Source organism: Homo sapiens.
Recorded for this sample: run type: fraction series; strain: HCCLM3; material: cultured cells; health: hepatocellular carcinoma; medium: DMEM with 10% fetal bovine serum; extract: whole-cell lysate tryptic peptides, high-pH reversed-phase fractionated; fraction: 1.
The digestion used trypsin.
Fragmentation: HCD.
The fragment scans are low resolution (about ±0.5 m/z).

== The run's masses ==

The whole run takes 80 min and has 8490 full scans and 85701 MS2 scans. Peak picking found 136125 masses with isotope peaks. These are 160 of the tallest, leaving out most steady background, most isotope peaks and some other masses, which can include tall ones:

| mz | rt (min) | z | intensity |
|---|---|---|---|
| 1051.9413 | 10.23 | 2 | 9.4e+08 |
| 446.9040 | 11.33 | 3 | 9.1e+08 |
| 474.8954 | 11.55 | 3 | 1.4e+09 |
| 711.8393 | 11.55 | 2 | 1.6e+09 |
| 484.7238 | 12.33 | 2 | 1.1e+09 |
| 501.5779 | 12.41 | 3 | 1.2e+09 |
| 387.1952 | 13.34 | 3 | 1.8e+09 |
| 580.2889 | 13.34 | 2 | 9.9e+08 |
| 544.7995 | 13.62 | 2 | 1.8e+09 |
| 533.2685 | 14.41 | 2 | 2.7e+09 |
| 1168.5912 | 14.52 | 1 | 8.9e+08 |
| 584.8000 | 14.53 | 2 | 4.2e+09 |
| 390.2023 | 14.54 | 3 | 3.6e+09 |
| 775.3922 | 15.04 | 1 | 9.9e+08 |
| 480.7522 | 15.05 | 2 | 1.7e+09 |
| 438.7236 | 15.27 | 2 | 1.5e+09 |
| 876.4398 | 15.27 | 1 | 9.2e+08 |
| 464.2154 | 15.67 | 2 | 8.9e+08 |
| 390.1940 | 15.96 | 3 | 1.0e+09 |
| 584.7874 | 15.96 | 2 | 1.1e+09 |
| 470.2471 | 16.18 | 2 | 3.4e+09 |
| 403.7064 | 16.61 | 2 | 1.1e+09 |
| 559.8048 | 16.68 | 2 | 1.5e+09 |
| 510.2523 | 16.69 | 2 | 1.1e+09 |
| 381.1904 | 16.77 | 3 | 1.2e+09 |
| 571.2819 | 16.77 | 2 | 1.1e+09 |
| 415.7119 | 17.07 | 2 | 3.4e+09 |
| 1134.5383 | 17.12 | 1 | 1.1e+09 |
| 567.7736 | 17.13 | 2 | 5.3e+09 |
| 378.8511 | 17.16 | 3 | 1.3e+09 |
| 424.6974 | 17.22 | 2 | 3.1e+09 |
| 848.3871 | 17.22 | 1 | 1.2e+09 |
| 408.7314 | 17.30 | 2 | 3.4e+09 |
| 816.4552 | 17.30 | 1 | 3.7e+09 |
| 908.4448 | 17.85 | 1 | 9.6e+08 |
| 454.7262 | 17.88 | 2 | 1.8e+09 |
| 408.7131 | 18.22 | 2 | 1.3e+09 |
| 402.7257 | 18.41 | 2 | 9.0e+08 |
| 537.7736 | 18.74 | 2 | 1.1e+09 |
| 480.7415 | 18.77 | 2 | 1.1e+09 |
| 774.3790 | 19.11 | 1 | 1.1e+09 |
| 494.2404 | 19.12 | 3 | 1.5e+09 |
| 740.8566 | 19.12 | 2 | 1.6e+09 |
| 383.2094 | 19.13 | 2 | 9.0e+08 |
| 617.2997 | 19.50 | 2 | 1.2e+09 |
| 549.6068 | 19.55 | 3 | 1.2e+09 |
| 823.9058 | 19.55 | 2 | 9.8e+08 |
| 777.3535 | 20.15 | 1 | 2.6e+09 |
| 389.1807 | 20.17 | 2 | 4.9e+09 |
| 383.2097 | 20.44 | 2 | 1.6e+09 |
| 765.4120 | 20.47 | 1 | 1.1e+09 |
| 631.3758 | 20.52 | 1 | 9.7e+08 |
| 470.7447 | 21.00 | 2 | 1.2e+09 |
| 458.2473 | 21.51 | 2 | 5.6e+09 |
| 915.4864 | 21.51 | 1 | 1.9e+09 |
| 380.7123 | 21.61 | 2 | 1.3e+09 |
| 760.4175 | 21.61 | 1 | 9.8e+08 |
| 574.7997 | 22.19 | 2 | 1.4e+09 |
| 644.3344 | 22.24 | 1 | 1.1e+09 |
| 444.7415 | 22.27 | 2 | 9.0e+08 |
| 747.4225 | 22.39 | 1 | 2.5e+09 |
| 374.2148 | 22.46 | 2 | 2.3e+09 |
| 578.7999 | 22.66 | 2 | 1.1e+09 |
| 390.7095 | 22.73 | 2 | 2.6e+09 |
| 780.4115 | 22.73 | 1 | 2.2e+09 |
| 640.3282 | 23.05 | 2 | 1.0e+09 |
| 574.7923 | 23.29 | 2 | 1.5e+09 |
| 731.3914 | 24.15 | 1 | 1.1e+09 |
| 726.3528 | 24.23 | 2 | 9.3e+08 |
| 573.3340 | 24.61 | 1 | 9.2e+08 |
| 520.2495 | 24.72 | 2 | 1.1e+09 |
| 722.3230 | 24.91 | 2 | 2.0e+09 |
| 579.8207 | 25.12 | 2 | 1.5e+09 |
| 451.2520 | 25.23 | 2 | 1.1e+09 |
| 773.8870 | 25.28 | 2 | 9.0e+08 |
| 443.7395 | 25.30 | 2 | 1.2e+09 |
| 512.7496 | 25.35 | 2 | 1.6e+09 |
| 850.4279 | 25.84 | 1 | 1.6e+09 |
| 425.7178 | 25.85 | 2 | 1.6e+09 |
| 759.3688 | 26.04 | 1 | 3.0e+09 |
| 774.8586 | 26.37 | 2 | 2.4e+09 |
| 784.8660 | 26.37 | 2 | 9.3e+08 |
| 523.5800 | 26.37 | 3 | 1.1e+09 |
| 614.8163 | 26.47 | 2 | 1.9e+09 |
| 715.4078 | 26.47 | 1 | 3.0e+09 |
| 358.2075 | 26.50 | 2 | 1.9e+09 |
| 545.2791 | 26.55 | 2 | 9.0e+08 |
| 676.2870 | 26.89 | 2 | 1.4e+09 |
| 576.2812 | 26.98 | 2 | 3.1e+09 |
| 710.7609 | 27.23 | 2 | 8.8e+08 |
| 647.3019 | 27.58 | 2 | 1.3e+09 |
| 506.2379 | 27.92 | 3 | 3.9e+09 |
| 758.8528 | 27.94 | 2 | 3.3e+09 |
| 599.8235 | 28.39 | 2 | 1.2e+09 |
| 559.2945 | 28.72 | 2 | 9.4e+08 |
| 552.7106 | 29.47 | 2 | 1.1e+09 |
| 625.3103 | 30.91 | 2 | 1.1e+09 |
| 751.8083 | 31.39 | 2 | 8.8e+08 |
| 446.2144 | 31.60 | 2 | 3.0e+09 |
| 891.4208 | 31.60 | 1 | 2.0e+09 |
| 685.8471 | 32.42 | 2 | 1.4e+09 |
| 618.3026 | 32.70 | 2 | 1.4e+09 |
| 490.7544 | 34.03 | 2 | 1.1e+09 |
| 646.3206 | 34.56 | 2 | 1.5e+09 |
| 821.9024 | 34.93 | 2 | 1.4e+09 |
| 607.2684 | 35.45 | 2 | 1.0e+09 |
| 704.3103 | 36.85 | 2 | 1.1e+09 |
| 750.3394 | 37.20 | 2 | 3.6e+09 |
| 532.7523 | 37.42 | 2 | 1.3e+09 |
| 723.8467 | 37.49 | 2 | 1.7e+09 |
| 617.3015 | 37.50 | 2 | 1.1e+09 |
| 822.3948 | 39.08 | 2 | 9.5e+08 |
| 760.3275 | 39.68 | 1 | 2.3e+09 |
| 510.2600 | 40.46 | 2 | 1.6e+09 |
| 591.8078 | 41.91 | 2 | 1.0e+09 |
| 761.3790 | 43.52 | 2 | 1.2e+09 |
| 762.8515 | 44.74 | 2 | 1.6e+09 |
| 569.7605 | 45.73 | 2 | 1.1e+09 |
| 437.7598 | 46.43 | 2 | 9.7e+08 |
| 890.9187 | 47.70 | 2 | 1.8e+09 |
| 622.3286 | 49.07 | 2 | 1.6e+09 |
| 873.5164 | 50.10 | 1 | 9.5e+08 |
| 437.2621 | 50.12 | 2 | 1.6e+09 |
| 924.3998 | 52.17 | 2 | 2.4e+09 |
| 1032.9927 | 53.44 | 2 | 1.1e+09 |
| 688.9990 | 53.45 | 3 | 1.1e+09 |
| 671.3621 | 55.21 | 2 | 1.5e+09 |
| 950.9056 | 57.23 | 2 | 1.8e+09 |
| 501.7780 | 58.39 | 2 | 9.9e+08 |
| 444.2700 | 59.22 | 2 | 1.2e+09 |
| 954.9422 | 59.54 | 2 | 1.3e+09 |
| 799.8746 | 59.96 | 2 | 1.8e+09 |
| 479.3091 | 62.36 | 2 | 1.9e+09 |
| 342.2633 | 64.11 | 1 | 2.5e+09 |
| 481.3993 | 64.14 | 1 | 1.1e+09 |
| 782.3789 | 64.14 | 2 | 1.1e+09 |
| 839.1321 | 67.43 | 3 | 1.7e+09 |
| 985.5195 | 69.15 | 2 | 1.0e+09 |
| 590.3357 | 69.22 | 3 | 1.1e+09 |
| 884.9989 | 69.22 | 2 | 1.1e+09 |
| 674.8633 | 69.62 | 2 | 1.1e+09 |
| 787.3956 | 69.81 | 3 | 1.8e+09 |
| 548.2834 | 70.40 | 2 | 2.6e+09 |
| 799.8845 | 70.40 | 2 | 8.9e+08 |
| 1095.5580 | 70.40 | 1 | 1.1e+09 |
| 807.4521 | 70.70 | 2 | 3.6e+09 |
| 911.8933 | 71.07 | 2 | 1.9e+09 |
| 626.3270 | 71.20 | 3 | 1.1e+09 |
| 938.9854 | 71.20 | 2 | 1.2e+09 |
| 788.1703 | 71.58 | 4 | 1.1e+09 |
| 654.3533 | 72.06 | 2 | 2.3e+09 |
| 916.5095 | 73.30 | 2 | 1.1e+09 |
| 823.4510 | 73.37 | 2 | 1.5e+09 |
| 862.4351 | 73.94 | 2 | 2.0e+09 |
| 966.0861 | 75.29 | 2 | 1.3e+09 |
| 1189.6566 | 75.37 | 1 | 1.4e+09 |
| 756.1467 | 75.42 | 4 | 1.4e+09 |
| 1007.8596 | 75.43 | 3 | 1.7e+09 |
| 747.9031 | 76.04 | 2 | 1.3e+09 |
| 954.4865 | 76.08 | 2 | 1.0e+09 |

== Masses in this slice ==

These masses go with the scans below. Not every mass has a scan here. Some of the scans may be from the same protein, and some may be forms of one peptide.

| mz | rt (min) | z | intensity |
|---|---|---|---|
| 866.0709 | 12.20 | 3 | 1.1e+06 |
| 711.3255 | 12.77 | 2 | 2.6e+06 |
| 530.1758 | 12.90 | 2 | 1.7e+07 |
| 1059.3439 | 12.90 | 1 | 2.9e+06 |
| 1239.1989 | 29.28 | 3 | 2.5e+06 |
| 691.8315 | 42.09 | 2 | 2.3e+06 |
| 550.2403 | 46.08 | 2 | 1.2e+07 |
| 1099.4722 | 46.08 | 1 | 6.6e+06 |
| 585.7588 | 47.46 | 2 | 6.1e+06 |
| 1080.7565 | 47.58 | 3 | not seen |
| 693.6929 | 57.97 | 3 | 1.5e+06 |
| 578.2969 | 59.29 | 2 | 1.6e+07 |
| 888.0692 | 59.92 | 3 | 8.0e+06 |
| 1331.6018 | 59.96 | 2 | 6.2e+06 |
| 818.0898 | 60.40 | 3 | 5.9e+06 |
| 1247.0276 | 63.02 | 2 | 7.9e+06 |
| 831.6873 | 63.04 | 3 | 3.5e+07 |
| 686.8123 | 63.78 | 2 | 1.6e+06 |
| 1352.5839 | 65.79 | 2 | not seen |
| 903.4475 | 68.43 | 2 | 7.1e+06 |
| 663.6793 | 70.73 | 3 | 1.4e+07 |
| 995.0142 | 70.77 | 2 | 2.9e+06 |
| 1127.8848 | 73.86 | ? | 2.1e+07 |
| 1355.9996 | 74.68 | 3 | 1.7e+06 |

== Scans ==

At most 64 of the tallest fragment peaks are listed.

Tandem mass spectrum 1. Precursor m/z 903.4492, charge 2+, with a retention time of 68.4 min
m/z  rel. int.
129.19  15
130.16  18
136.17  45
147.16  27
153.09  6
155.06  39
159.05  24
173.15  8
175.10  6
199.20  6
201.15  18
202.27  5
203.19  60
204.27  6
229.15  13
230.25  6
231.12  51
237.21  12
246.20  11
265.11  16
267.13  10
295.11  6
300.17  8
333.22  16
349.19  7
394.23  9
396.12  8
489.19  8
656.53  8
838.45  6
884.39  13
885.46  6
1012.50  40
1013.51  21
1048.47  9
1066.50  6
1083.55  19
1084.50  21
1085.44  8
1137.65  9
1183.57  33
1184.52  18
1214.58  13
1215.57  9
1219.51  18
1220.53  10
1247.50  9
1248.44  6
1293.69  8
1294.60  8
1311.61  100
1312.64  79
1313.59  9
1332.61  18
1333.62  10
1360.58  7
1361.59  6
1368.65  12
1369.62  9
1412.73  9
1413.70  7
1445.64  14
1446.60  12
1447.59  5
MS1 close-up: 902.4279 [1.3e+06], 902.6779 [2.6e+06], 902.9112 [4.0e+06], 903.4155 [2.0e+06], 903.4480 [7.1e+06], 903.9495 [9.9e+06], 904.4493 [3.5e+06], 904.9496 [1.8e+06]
Candidates: no reliable match

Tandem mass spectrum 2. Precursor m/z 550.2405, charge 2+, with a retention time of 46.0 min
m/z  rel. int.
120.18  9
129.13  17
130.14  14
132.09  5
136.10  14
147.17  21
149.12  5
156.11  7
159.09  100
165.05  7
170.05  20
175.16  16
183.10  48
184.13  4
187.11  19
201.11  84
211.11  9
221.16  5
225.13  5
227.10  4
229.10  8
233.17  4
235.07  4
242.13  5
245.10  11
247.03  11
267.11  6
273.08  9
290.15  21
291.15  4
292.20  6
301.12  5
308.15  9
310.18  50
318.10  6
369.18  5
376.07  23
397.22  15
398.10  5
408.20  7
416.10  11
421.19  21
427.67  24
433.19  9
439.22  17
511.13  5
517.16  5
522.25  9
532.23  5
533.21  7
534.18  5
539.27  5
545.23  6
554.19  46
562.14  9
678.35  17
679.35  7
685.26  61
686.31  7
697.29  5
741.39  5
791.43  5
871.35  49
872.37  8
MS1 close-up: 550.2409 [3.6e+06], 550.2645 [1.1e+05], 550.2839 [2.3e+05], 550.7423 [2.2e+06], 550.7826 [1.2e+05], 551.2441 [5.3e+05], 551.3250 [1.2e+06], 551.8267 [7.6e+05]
Candidates:
#1 EVWMDEYK - 99%
Assignments: 129.13 is y1-H2O+, 136.10 is Y immonium, 147.17 is y1+, 159.09 is W immonium, 201.11 is a2+, 211.11 is b2-H2O+, 229.10 is b2+, 292.20 is y2-H2O+, 310.18 is y2+, 397.22 is b3-H2O+, 398.10 is b3-H2O+ isotope, 421.19 is y3-H2O+, 439.22 is y3+, 554.19 is y4+, 685.26 is y5+, 686.31 is y5+ isotope, 871.35 is y6+, 872.37 is y6+ isotope

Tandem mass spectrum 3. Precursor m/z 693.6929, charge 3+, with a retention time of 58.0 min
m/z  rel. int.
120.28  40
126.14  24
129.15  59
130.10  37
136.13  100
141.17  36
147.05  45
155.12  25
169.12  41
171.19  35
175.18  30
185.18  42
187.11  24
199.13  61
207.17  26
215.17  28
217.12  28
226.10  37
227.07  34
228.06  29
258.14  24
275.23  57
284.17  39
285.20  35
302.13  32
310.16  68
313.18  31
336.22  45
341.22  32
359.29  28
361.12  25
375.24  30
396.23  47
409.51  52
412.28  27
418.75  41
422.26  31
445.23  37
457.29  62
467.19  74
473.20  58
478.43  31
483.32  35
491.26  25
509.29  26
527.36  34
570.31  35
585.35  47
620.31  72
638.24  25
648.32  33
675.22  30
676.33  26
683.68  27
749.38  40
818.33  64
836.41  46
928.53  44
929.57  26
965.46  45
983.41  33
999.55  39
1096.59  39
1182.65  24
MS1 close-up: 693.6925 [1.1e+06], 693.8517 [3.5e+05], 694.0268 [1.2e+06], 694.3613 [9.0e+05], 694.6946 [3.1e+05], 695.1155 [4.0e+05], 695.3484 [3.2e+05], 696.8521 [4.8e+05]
Candidates:
#1 VVHHFESFPAGSTLIFYK - 99%
Assignments: 129.15 is y1-H2O+, 136.13 is Y immonium, 147.05 is y1+, 171.19 is a2+, 199.13 is b2+, 310.16 is y2+, 336.22 is b3+, 361.12 is b9+++, 375.24 is b6++, 418.75 is b7++, 457.29 is y3+, 473.20 is b4+, 491.26 is y9-H2O++, 570.31 is y4+, 620.31 is b5+, 648.32 is b12++, 749.38 is b6+, 836.41 is b7+, 928.53 is y8+, 929.57 is y8+ isotope, 965.46 is b8-H2O+, 983.41 is b8+, 999.55 is y9+, 1096.59 is y10+

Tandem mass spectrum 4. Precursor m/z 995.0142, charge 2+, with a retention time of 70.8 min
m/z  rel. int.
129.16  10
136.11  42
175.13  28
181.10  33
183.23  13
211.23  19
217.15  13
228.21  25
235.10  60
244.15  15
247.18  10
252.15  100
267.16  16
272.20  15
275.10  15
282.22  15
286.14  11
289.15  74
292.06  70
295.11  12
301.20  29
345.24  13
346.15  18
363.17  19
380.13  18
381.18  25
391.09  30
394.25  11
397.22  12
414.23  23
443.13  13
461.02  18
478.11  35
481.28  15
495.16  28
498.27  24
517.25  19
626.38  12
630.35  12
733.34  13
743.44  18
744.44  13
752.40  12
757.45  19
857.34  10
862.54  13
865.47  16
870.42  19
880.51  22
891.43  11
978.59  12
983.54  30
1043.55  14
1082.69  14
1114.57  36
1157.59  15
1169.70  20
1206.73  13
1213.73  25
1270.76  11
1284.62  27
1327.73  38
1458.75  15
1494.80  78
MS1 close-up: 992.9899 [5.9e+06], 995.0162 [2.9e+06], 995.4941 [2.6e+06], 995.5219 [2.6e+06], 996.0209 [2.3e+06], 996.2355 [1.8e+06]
Candidates:
#1 NHQDPLAVAYHLIIDNR - 99%
Assignments: 136.11 is Y immonium, 175.13 is y1+, 235.10 is b2-NH3+, 252.15 is b2+, 272.20 is y2-NH3+, 289.15 is y2+, 363.17 is b3-NH3+, 380.13 is b3+, 478.11 is b4-NH3+, 495.16 is b4+, 517.25 is y4+, 630.35 is y5+, 743.44 is y6+, 857.34 is b8-H2O+, 862.54 is y7-H2O+, 880.51 is y7+, 1043.55 is y8+, 1114.57 is y9+, 1213.73 is y10+, 1284.62 is y11+, 1494.80 is y13+

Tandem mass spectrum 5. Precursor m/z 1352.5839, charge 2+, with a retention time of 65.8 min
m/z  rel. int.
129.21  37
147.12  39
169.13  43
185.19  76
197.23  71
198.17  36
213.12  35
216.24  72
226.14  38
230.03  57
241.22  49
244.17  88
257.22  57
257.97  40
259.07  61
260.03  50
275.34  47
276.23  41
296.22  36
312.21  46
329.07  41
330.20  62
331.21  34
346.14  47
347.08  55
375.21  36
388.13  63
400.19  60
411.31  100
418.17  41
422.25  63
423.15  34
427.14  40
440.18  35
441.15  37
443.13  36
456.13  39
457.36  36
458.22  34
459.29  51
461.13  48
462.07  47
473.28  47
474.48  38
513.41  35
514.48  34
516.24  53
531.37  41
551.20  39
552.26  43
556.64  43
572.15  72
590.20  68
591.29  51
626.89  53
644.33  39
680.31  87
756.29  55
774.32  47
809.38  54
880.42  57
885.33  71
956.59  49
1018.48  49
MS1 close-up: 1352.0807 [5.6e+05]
Candidates:
#1 TTQSMQDFPVVDSEEEAEEEFQK selected as M+1 - 90%
Assignments: 147.12 is y1+, 275.34 is y2+, 400.19 is b4-H2O+, 418.17 is b4+, 422.25 is y3+, 551.20 is y4+, 680.31 is y5+, 774.32 is b7-H2O+, 809.38 is y6+, 880.42 is y7+, 956.59 is y16++, 1018.48 is b9-H2O+

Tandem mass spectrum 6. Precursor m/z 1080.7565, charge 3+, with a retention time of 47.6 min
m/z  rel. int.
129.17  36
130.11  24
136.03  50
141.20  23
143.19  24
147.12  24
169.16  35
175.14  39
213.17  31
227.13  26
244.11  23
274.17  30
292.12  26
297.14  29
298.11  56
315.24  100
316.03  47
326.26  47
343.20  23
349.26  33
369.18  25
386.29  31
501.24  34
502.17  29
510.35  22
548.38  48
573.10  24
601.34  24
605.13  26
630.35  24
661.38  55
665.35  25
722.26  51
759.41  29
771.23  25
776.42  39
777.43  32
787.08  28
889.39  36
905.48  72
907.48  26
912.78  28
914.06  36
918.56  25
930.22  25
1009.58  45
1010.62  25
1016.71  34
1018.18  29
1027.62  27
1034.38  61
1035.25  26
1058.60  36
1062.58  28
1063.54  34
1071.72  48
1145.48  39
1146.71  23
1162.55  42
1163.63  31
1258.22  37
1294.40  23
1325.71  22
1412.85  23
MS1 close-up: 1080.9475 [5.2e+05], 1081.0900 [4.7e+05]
Candidates:
#1 GLDSYQRDDEDGDDMDSYQEEDLNC[Carbamidomethyl]VR selected as M+1 - 90%
Assignments: 136.03 is Y immonium, 143.19 is a2+, 175.14 is y1+, 274.17 is y2+, 548.38 is y4+, 661.38 is y5+, 759.41 is y6-NH3+, 776.42 is y6+, 905.48 is y7+, 907.48 is a8+, 1034.38 is y8+, 1035.25 is y8+ isotope, 1162.55 is y9+, 1163.63 is y9+ isotope, 1294.40 is b11+, 1325.71 is y10+

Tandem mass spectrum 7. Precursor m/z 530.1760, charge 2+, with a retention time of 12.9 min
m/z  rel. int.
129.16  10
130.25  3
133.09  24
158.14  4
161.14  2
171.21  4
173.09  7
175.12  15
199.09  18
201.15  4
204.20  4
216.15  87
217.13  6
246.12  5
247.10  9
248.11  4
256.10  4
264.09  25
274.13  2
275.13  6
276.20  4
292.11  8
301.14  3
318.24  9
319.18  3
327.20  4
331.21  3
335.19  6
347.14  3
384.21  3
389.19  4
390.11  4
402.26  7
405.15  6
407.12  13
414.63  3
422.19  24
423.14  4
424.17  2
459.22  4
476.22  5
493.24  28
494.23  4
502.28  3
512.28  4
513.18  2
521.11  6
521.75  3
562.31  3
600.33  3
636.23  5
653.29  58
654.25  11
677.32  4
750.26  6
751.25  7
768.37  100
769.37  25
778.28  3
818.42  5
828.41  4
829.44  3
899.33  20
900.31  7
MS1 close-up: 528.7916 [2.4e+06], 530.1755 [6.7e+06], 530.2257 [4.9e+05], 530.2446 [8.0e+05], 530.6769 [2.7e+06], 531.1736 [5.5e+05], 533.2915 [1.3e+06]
Candidates:
#1 C[Carbamidomethyl]MDC[Carbamidomethyl]ASC[Carbamidomethyl]R - 99%
Assignments: 133.09 is a1+, 158.14 is y1-NH3+, 175.12 is y1+, 247.10 is y4++, 264.09 is a2+, 274.13 is b2-H2O+, 292.11 is b2+, 318.24 is y2-NH3+ or y5-H2O++, 335.19 is y2+, 389.19 is b3-H2O+, 405.15 is y3-NH3+, 407.12 is b3+, 422.19 is y3+, 423.14 is y3+ isotope, 476.22 is y4-NH3+, 493.24 is y4+, 494.23 is y4+ isotope, 636.23 is y5-NH3+, 653.29 is y5+, 654.25 is y5+ isotope, 750.26 is y6-H2O+, 751.25 is y6-NH3+, 768.37 is y6+, 769.37 is y6+ isotope, 899.33 is y7+, 900.31 is y7+ isotope

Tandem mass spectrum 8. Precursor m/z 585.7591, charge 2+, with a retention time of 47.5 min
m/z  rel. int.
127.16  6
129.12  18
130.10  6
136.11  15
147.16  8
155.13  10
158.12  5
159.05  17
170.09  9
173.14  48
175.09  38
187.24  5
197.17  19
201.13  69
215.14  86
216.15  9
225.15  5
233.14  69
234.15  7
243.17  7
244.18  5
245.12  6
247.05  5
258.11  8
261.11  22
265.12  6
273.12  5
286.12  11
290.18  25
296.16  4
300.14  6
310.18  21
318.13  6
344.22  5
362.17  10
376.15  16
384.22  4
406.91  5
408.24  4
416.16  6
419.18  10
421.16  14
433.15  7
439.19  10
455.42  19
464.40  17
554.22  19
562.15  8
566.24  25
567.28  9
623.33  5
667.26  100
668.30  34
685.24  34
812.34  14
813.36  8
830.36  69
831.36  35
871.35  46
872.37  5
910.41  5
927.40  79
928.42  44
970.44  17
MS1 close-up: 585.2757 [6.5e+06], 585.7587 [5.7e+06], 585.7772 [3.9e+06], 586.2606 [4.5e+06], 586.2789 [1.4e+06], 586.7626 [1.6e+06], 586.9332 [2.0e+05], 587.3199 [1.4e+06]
Against scan 2, the neutral mass is about 71.04 Da heavier. Shared peaks include scan 2's y1+, y2+, y3+, y4+, y5+ and y6+. Moved by the same mass: that scan's b2+ to 300.14 (b3+ here).
Candidates:
#1 AEVWMDEYK - 99%
Assignments: 129.12 is y1-H2O+, 136.11 is Y immonium, 147.16 is y1+, 159.05 is W immonium, 173.14 is a2+, 201.13 is b2+, 300.14 is b3+, 310.18 is y2+, 421.16 is y3-H2O+, 439.19 is y3+, 554.22 is y4+, 685.24 is y5+, 871.35 is y6+, 872.37 is y6+ isotope, 970.44 is y7+

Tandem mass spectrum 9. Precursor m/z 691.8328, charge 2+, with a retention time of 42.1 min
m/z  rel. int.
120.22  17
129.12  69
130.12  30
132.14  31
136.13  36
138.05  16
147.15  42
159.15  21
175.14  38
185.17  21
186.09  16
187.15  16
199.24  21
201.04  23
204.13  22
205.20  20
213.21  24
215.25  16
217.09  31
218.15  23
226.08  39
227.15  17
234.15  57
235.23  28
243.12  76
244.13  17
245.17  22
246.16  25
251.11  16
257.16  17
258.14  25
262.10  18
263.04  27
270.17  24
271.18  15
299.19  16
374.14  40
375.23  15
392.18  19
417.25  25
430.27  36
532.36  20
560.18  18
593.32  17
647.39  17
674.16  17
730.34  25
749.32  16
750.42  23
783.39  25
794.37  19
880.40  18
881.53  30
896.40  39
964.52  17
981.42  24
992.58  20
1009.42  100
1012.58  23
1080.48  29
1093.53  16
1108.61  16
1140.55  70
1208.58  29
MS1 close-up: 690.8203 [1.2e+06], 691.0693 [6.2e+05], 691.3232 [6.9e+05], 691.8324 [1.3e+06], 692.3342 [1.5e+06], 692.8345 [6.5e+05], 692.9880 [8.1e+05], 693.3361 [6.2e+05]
Candidates:
#1 KNMNVYEEEVK - 45%
#2 KMNNVYEEEVK - 25%
#3 another sequence or form - 30%
The peaks leave doubt about the order of one residue pair.
Assignments (first sequence): 129.12 is y1-H2O+, 136.13 is Y immonium, 147.15 is y1+, 215.25 is a2+, 226.08 is b2-NH3+, 243.12 is b2+, 246.16 is y2+, 374.14 is b3+, 375.23 is y3+, 750.42 is b6+, 1009.42 is y8+, 1140.55 is y9+, 1208.58 is a10+

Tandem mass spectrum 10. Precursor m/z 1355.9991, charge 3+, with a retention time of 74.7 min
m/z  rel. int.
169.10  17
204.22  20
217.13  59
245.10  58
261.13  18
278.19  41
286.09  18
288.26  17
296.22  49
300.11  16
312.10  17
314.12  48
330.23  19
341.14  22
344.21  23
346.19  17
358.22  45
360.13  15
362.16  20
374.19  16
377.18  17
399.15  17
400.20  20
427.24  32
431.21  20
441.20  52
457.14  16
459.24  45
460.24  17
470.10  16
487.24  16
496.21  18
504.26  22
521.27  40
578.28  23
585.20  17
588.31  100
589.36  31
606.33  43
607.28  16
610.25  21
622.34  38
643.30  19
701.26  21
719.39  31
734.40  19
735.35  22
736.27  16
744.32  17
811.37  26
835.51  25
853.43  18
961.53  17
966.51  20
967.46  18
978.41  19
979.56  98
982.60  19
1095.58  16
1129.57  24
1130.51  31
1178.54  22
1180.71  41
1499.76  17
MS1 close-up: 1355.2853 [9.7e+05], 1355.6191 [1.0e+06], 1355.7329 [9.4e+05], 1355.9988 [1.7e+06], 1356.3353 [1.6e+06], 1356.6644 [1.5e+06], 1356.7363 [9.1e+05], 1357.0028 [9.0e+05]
Candidates:
#1 VFPSEITDTVAASTAQSPGMNLSHSASSLSLQQAFSELR selected as M+1 - 35%
#2 another sequence or form - 65%
Assignments: 288.26 is y2+, 344.21 is b3+, 399.15 is y3-H2O+, 400.20 is y3-NH3+, 431.21 is b4+, 487.24 is y4-NH3+, 504.26 is y4+, 961.53 is y8-NH3+, 978.41 is y8+, 1178.54 is y10+, 1180.71 is y22++

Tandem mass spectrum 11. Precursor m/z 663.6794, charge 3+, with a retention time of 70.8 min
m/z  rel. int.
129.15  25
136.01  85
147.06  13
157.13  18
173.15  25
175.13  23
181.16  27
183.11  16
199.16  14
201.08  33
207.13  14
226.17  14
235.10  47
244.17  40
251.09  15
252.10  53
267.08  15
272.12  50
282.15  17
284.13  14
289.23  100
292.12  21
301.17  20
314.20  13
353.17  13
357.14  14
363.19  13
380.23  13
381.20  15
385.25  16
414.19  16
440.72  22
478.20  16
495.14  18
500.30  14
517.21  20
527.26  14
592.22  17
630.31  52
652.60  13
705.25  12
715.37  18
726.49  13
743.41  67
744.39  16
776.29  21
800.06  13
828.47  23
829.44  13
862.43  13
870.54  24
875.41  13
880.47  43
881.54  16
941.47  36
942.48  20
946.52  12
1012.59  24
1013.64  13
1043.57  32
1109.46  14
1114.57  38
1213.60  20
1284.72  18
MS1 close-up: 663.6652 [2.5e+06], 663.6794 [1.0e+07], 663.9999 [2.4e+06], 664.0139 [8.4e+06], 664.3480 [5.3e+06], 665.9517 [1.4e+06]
The same neutral mass as scan 4, at another charge and at about the same time. Recurring here: that scan's y4+, y5+, y6+, y7+, y8+, y9+, y10+ and y11+.
Candidates:
#1 NHQDPLAVAYHLIIDNR - 99%
Assignments: 136.01 is Y immonium, 157.13 is y1-H2O+, 175.13 is y1+, 235.10 is b2-NH3+, 252.10 is b2+, 272.12 is y2-NH3+, 289.23 is y2+, 353.17 is b6++, 380.23 is b3+, 440.72 is y7++, 478.20 is b4-NH3+, 495.14 is b4+, 517.21 is y4+, 592.22 is b5+, 630.31 is y5+, 705.25 is b6+, 743.41 is y6+, 744.39 is y6+ isotope, 776.29 is b7+, 862.43 is y7-H2O+, 875.41 is b8+, 880.47 is y7+, 881.54 is y7+ isotope, 946.52 is b9+, 1043.57 is y8+, 1109.46 is b10+, 1114.57 is y9+, 1213.60 is y10+, 1284.72 is y11+

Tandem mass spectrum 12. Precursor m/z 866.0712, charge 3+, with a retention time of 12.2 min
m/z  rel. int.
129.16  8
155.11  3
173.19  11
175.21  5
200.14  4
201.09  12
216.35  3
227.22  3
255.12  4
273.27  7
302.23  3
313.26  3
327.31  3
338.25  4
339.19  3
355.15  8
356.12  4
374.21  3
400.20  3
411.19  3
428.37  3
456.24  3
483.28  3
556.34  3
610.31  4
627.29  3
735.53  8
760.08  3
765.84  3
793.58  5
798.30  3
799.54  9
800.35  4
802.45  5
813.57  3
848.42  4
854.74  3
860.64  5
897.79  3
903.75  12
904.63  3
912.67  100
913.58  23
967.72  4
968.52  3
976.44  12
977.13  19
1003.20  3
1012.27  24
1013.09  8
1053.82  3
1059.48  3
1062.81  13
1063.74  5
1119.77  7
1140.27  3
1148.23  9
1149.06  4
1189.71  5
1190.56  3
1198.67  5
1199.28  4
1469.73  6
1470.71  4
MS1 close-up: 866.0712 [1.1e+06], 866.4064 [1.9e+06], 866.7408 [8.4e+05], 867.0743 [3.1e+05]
Candidates:
#1 AETGNTAKPTRPPSESSSSTSSSSSR - 99%
Assignments: 173.19 is a2+, 175.21 is y1+, 201.09 is b2+, 302.23 is b3+, 456.24 is b5-NH3+, 556.34 is b6-H2O+, 610.31 is y6+, 627.29 is b7-H2O+, 735.53 is y15++, 798.30 is y8+, 799.54 is y24+++, 903.75 is y18-H2O++, 912.67 is y18++, 976.44 is y19++, 1012.27 is y20++, 1059.48 is y11+, 1062.81 is y21++, 1119.77 is y22++, 1148.23 is y23++, 1198.67 is y24++, 1469.73 is y15+, 1470.71 is y15+ isotope

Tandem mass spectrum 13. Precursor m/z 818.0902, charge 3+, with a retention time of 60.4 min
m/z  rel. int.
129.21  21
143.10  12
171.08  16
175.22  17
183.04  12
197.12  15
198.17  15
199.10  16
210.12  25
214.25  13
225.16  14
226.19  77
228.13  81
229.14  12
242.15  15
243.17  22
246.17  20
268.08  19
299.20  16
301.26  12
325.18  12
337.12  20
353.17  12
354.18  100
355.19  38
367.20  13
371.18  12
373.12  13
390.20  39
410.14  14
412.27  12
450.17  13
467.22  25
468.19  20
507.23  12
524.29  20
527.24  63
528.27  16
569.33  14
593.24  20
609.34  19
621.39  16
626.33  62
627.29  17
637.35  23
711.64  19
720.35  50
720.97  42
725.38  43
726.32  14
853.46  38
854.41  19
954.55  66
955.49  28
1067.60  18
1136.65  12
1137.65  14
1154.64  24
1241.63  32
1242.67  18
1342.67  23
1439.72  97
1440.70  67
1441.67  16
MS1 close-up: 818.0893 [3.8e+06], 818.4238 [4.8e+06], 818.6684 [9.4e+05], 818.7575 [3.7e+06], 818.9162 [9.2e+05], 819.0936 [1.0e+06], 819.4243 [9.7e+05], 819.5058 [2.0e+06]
Candidates:
#1 ASSMPQQIGIPTSSLTQVVHSAGR - 99%
Assignments: 175.22 is y1+, 228.13 is b3-H2O+, 246.17 is b3+, 390.20 is y4+, 527.24 is y5+, 528.27 is y5+ isotope, 609.34 is y6-NH3+, 621.39 is y12++, 626.33 is y6+, 627.29 is y6+ isotope, 720.35 is y14++, 725.38 is y7+, 726.32 is y7+ isotope, 853.46 is y8+, 854.41 is y8+ isotope, 954.55 is y9+, 955.49 is y9+ isotope, 1067.60 is y10+, 1136.65 is y11-H2O+, 1137.65 is y11-NH3+, 1154.64 is y11+, 1241.63 is y12+, 1242.67 is y12+ isotope, 1342.67 is y13+, 1439.72 is y14+, 1440.70 is y14+ isotope

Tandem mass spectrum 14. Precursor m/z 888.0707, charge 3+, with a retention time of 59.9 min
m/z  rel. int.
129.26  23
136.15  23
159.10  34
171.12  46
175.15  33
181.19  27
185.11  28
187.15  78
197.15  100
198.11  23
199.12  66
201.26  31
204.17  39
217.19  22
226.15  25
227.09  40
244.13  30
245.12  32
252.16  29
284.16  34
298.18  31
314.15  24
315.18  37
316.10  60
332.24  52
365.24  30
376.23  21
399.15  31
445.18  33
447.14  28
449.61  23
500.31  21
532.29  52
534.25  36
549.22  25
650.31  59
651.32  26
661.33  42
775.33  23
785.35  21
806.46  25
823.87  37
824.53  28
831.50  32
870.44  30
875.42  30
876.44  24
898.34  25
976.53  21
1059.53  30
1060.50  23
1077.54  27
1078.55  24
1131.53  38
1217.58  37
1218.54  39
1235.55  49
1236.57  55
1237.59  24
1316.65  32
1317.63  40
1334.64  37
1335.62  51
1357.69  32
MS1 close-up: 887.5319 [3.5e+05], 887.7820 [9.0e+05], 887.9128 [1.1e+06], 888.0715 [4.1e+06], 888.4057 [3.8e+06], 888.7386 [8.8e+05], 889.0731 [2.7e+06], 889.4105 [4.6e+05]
Candidates:
#1 ADEMLSEDVSVEPEGDQGLESLQGK - 99%
Assignments: 159.10 is a2+, 187.15 is b2+, 204.17 is y2+, 314.15 is y3-H2O+, 316.10 is b3+, 332.24 is y3+, 445.18 is y4+, 447.14 is b4+, 532.29 is y5+, 661.33 is y6+, 831.50 is y8+, 1077.54 is b10+, 1131.53 is y11+, 1357.69 is y13+

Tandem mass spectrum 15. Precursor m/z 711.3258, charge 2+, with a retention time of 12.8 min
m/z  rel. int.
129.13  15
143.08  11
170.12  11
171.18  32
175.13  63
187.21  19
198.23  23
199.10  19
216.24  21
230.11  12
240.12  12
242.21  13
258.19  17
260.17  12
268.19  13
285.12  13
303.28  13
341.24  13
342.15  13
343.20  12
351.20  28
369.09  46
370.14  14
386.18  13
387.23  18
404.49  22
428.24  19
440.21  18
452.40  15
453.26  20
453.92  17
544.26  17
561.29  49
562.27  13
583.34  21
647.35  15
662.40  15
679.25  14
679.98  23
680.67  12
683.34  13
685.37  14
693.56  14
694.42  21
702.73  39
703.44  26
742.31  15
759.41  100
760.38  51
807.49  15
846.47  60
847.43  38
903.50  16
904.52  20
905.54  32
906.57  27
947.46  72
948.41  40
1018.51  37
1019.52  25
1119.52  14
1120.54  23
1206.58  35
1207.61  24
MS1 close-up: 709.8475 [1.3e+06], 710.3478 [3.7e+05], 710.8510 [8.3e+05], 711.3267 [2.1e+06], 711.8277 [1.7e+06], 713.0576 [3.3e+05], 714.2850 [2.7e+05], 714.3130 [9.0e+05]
Candidates:
#1 QSSTATSPTPSSDR - 99%
Assignments: 175.13 is y1+, 216.24 is b2+, 285.12 is b3-H2O+, 303.28 is b3+, 386.18 is b4-H2O+, 387.23 is b4-NH3+, 544.26 is y5-NH3+, 561.29 is y5+, 562.27 is y5+ isotope, 647.35 is y13++, 662.40 is y6+, 702.73 is parent-H2O++, 742.31 is b8-H2O+ or y7-NH3+, 759.41 is y7+, 846.47 is y8+, 847.43 is y8+ isotope, 947.46 is y9+, 948.41 is y9+ isotope, 1018.51 is y10+, 1019.52 is y10+ isotope, 1119.52 is y11+, 1206.58 is y12+, 1207.61 is y12+ isotope

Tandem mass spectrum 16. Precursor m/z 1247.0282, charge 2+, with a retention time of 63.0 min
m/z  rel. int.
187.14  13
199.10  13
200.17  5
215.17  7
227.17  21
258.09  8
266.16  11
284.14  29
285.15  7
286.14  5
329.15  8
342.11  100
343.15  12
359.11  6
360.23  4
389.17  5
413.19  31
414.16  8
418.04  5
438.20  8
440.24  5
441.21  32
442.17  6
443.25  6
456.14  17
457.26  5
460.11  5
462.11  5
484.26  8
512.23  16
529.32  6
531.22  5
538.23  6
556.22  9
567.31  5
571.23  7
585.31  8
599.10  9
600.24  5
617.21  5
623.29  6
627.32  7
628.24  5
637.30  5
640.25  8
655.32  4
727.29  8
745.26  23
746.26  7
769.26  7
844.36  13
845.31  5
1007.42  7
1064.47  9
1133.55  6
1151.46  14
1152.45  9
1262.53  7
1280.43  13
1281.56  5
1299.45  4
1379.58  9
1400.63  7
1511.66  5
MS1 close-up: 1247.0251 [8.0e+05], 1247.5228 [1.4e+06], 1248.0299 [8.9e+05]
Candidates:
#1 DVPEDVAQEMVESGYVC[Carbamidomethyl]EGDHK - 99%
Assignments: 187.14 is a2+, 215.17 is b2+, 266.16 is y2-H2O+, 284.14 is y2+ or a3+, 413.19 is a4+, 438.20 is y4-H2O+, 441.21 is b4+, 442.17 is b4+ isotope, 456.14 is y4+, 457.26 is y4+ isotope, 538.23 is b5-H2O+, 556.22 is b5+, 567.31 is y5-H2O+, 585.31 is y5+, 627.32 is a6+, 637.30 is b6-H2O+, 655.32 is b6+, 727.29 is y6-H2O+, 745.26 is y6+, 746.26 is y6+ isotope, 844.36 is y7+, 845.31 is y7+ isotope, 1007.42 is y8+, 1064.47 is y9+, 1133.55 is y10-H2O+, 1151.46 is y10+, 1152.45 is y10+ isotope, 1262.53 is y11-H2O+, 1280.43 is y11+, 1281.56 is y11+ isotope, 1379.58 is y12+

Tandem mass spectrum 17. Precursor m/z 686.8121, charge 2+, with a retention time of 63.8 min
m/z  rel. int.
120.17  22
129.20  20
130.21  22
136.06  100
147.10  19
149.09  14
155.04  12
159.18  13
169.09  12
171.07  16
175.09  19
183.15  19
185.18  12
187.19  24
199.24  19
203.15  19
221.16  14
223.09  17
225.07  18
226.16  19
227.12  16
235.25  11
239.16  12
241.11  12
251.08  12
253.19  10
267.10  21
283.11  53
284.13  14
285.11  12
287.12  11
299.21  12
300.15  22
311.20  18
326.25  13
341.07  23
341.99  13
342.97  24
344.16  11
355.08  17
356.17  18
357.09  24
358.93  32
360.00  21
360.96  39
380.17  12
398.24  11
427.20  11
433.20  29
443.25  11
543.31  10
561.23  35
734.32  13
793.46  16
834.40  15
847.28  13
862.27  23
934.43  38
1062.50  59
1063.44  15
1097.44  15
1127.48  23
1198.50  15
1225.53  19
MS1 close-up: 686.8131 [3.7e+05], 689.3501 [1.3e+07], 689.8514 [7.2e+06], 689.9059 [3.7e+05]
Candidates:
#1 FYSLWDTGYAK with a sodium ion in place of a proton (+21.982 Da); the site is not settled - 90%
Assignments: 136.06 is Y immonium, 147.10 is y1+, 159.18 is W immonium, 283.11 is a2+, 311.20 is b2+, 380.17 is b3-H2O+, 398.24 is b3+, 834.40 is b6+, 862.27 is y7+, 1062.50 is y9+, 1063.44 is y9+ isotope, 1225.53 is y10+

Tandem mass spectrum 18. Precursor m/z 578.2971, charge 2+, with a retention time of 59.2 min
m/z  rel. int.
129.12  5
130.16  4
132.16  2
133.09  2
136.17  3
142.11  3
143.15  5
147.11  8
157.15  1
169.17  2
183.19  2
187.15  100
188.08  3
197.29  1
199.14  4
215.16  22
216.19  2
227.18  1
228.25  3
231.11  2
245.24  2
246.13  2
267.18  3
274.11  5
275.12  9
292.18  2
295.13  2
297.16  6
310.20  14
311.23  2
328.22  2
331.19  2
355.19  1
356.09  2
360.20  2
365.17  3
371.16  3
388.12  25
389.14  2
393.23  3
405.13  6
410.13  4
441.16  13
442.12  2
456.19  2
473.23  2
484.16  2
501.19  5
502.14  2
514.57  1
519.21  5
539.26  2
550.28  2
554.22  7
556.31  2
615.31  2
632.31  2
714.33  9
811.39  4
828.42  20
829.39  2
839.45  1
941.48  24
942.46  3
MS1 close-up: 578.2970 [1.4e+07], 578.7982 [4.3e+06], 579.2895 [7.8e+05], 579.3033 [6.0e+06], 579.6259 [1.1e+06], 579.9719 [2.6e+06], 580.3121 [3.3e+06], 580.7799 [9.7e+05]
Candidates:
#1 TLLNC[Carbamidomethyl]LMYK - 99%
Assignments: 129.12 is y1-H2O+, 136.17 is Y immonium, 147.11 is y1+, 187.15 is a2+, 215.16 is b2+, 310.20 is y2+ or b3-H2O+, 441.16 is y3+, 442.12 is y3+ isotope, 554.22 is y4+, 714.33 is y5+, 811.39 is y6-NH3+, 828.42 is y6+, 941.48 is y7+, 942.46 is y7+ isotope

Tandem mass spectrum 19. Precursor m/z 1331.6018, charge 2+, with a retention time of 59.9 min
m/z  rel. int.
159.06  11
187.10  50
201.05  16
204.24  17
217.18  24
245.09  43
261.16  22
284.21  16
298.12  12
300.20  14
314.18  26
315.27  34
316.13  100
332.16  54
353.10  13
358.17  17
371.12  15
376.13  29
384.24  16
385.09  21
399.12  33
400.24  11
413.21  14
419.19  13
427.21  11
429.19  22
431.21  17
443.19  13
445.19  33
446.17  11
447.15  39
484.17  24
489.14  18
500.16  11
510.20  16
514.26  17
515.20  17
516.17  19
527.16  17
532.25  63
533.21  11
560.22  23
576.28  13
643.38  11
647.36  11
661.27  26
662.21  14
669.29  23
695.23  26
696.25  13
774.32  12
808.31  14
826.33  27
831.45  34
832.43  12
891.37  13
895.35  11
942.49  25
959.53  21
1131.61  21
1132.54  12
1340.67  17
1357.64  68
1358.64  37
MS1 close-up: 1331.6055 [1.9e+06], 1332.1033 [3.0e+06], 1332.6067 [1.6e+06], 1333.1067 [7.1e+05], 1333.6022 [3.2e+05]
The same neutral mass as scan 14, at another charge and at about the same time. Shared peaks include that scan's y2+, y3+, y4+, y5+, y6+, y8+, y11+ and y13+.
Candidates:
#1 ADEMLSEDVSVEPEGDQGLESLQGK - 99%
Assignments: 159.06 is a2+, 187.10 is b2+, 204.24 is y2+, 298.12 is b3-H2O+, 314.18 is y3-H2O+, 316.13 is b3+, 332.16 is y3+, 419.19 is a4+, 427.21 is y4-H2O+, 429.19 is b4-H2O+, 445.19 is y4+, 446.17 is y4+ isotope, 447.15 is b4+, 514.26 is y5-H2O+, 532.25 is y5+, 533.21 is y5+ isotope, 560.22 is b5+, 647.36 is b6+, 661.27 is y6+, 662.21 is y6+ isotope, 774.32 is y7+, 831.45 is y8+, 832.43 is y8+ isotope, 891.37 is b8+, 942.49 is y9-NH3+, 959.53 is y9+, 1131.61 is y11+, 1132.54 is y11+ isotope, 1340.67 is y13-NH3+, 1357.64 is y13+, 1358.64 is y13+ isotope

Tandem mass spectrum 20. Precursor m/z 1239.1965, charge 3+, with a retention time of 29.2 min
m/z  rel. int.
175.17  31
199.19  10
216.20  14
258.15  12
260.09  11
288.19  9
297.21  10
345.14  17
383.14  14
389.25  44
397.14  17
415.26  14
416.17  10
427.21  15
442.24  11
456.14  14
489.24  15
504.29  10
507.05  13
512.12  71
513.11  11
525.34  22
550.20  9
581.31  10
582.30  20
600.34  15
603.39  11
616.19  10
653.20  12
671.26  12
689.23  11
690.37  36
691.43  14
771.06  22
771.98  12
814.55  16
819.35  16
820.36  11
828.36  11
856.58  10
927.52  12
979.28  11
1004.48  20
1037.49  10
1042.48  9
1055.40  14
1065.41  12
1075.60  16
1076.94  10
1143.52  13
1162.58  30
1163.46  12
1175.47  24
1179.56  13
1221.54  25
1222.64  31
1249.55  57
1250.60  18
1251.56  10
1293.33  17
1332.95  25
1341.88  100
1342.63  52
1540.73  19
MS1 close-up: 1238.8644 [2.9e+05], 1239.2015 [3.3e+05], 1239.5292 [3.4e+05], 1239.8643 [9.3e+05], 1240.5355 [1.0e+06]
Candidates:
#1 EASDGTGASQEPPTTDSQEAQSPGHSSAGQEGEDTLR selected as M+1 - 90%
Assignments: 175.17 is y1+, 260.09 is a3+, 288.19 is y2+ or b3+, 389.25 is y3+, 442.24 is b5-H2O+, 504.29 is y4+, 600.34 is b7-H2O+, 671.26 is b8-H2O+, 689.23 is b8+, 690.37 is y6+, 691.43 is y6+ isotope, 771.06 is y15++, 814.55 is y16++, 819.35 is y7+, 1004.48 is y9+, 1042.48 is y20++, 1075.60 is y10+, 1143.52 is y22++ or y34+++, 1162.58 is y11+, 1163.46 is y11+ isotope, 1249.55 is y12+, 1250.60 is y12+ isotope, 1293.33 is y25++, 1341.88 is y26++, 1540.73 is y15+

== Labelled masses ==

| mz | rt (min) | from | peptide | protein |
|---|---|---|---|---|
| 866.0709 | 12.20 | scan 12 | AETGNTAKPTRPPSESSSSTSSSSSR | NAV3 |
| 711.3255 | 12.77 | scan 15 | QSSTATSPTPSSDR | NAV3 |
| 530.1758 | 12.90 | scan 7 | C[Carbamidomethyl]MDC[Carbamidomethyl]ASC[Carbamidomethyl]R | TNFRSF12A |
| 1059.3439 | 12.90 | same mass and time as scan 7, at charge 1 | C[Carbamidomethyl]MDC[Carbamidomethyl]ASC[Carbamidomethyl]R | TNFRSF12A |
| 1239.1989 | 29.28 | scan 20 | EASDGTGASQEPPTTDSQEAQSPGHSSAGQEGEDTLR selected as M+1 | TOR1AIP2 |
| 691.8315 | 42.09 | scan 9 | KNMNVYEEEVK (only a guess) | - |
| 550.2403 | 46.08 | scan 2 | EVWMDEYK | GALNT2 (or a close relative) |
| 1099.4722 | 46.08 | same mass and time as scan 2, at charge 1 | EVWMDEYK | GALNT2 (or a close relative) |
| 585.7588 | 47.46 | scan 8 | AEVWMDEYK | GALNT2 (or a close relative) |
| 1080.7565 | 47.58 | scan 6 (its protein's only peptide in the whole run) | GLDSYQRDDEDGDDMDSYQEEDLNC[Carbamidomethyl]VR selected as M+1 | KIF13A (rests on one peptide) |
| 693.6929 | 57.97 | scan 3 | VVHHFESFPAGSTLIFYK | TOR1AIP2 |
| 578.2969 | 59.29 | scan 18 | TLLNC[Carbamidomethyl]LMYK | STT3B |
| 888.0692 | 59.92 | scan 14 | ADEMLSEDVSVEPEGDQGLESLQGK | WNK1 |
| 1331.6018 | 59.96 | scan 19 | ADEMLSEDVSVEPEGDQGLESLQGK | WNK1 |
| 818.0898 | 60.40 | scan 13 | ASSMPQQIGIPTSSLTQVVHSAGR | WNK1 |
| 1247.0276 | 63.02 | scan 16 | DVPEDVAQEMVESGYVC[Carbamidomethyl]EGDHK | WNK1 |
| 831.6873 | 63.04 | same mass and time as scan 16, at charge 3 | DVPEDVAQEMVESGYVC[Carbamidomethyl]EGDHK | WNK1 |
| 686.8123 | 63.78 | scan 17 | FYSLWDTGYAK with a sodium ion in place of a proton (+21.982 Da); the site is not settled | STT3B |
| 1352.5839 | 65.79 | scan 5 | TTQSMQDFPVVDSEEEAEEEFQK selected as M+1 | TFIP11 |
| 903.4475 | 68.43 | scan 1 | not assigned | - |
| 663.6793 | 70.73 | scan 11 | NHQDPLAVAYHLIIDNR | PRKAA1 |
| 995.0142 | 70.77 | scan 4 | NHQDPLAVAYHLIIDNR | PRKAA1 |
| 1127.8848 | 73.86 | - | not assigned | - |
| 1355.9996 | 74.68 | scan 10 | VFPSEITDTVAASTAQSPGMNLSHSASSLSLQQAFSELR selected as M+1 (only a guess) | WNK1, if the peptide is right |

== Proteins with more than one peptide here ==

- Scans 2 and 8: 2 peptides of Polypeptide N-acetylgalactosaminyltransferase 2 (GALNT2, Q10471). These scans cover residues 385-393 of its 571 residues. Each could also come from a close relative.
- Scans 3 and 20: 2 peptides of Torsin-1A-interacting protein 2 (TOR1AIP2, Q8NFQ8). These scans cover residues 142-178 and 363-380 of its 470 residues.
- Scans 12 and 15: 2 peptides of Neuron navigator 3 (NAV3, Q8IVL0). These scans cover residues 352-365 and 1854-1879 of its 2385 residues.
- Scans 13, 14, 16 and 19: 3 peptides of Serine/threonine-protein kinase WNK1 (WNK1, Q9H4A3). These scans cover residues 531-552, 1188-1212 and 1233-1256 of its 2382 residues. Scan 10 may belong here too.
- Scans 17 and 18: 2 peptides of Dolichyl-diphosphooligosaccharide--protein glycosyltransferase subunit STT3B (STT3B, Q8TCJ2). These scans cover residues 384-394 and 711-719 of its 826 residues.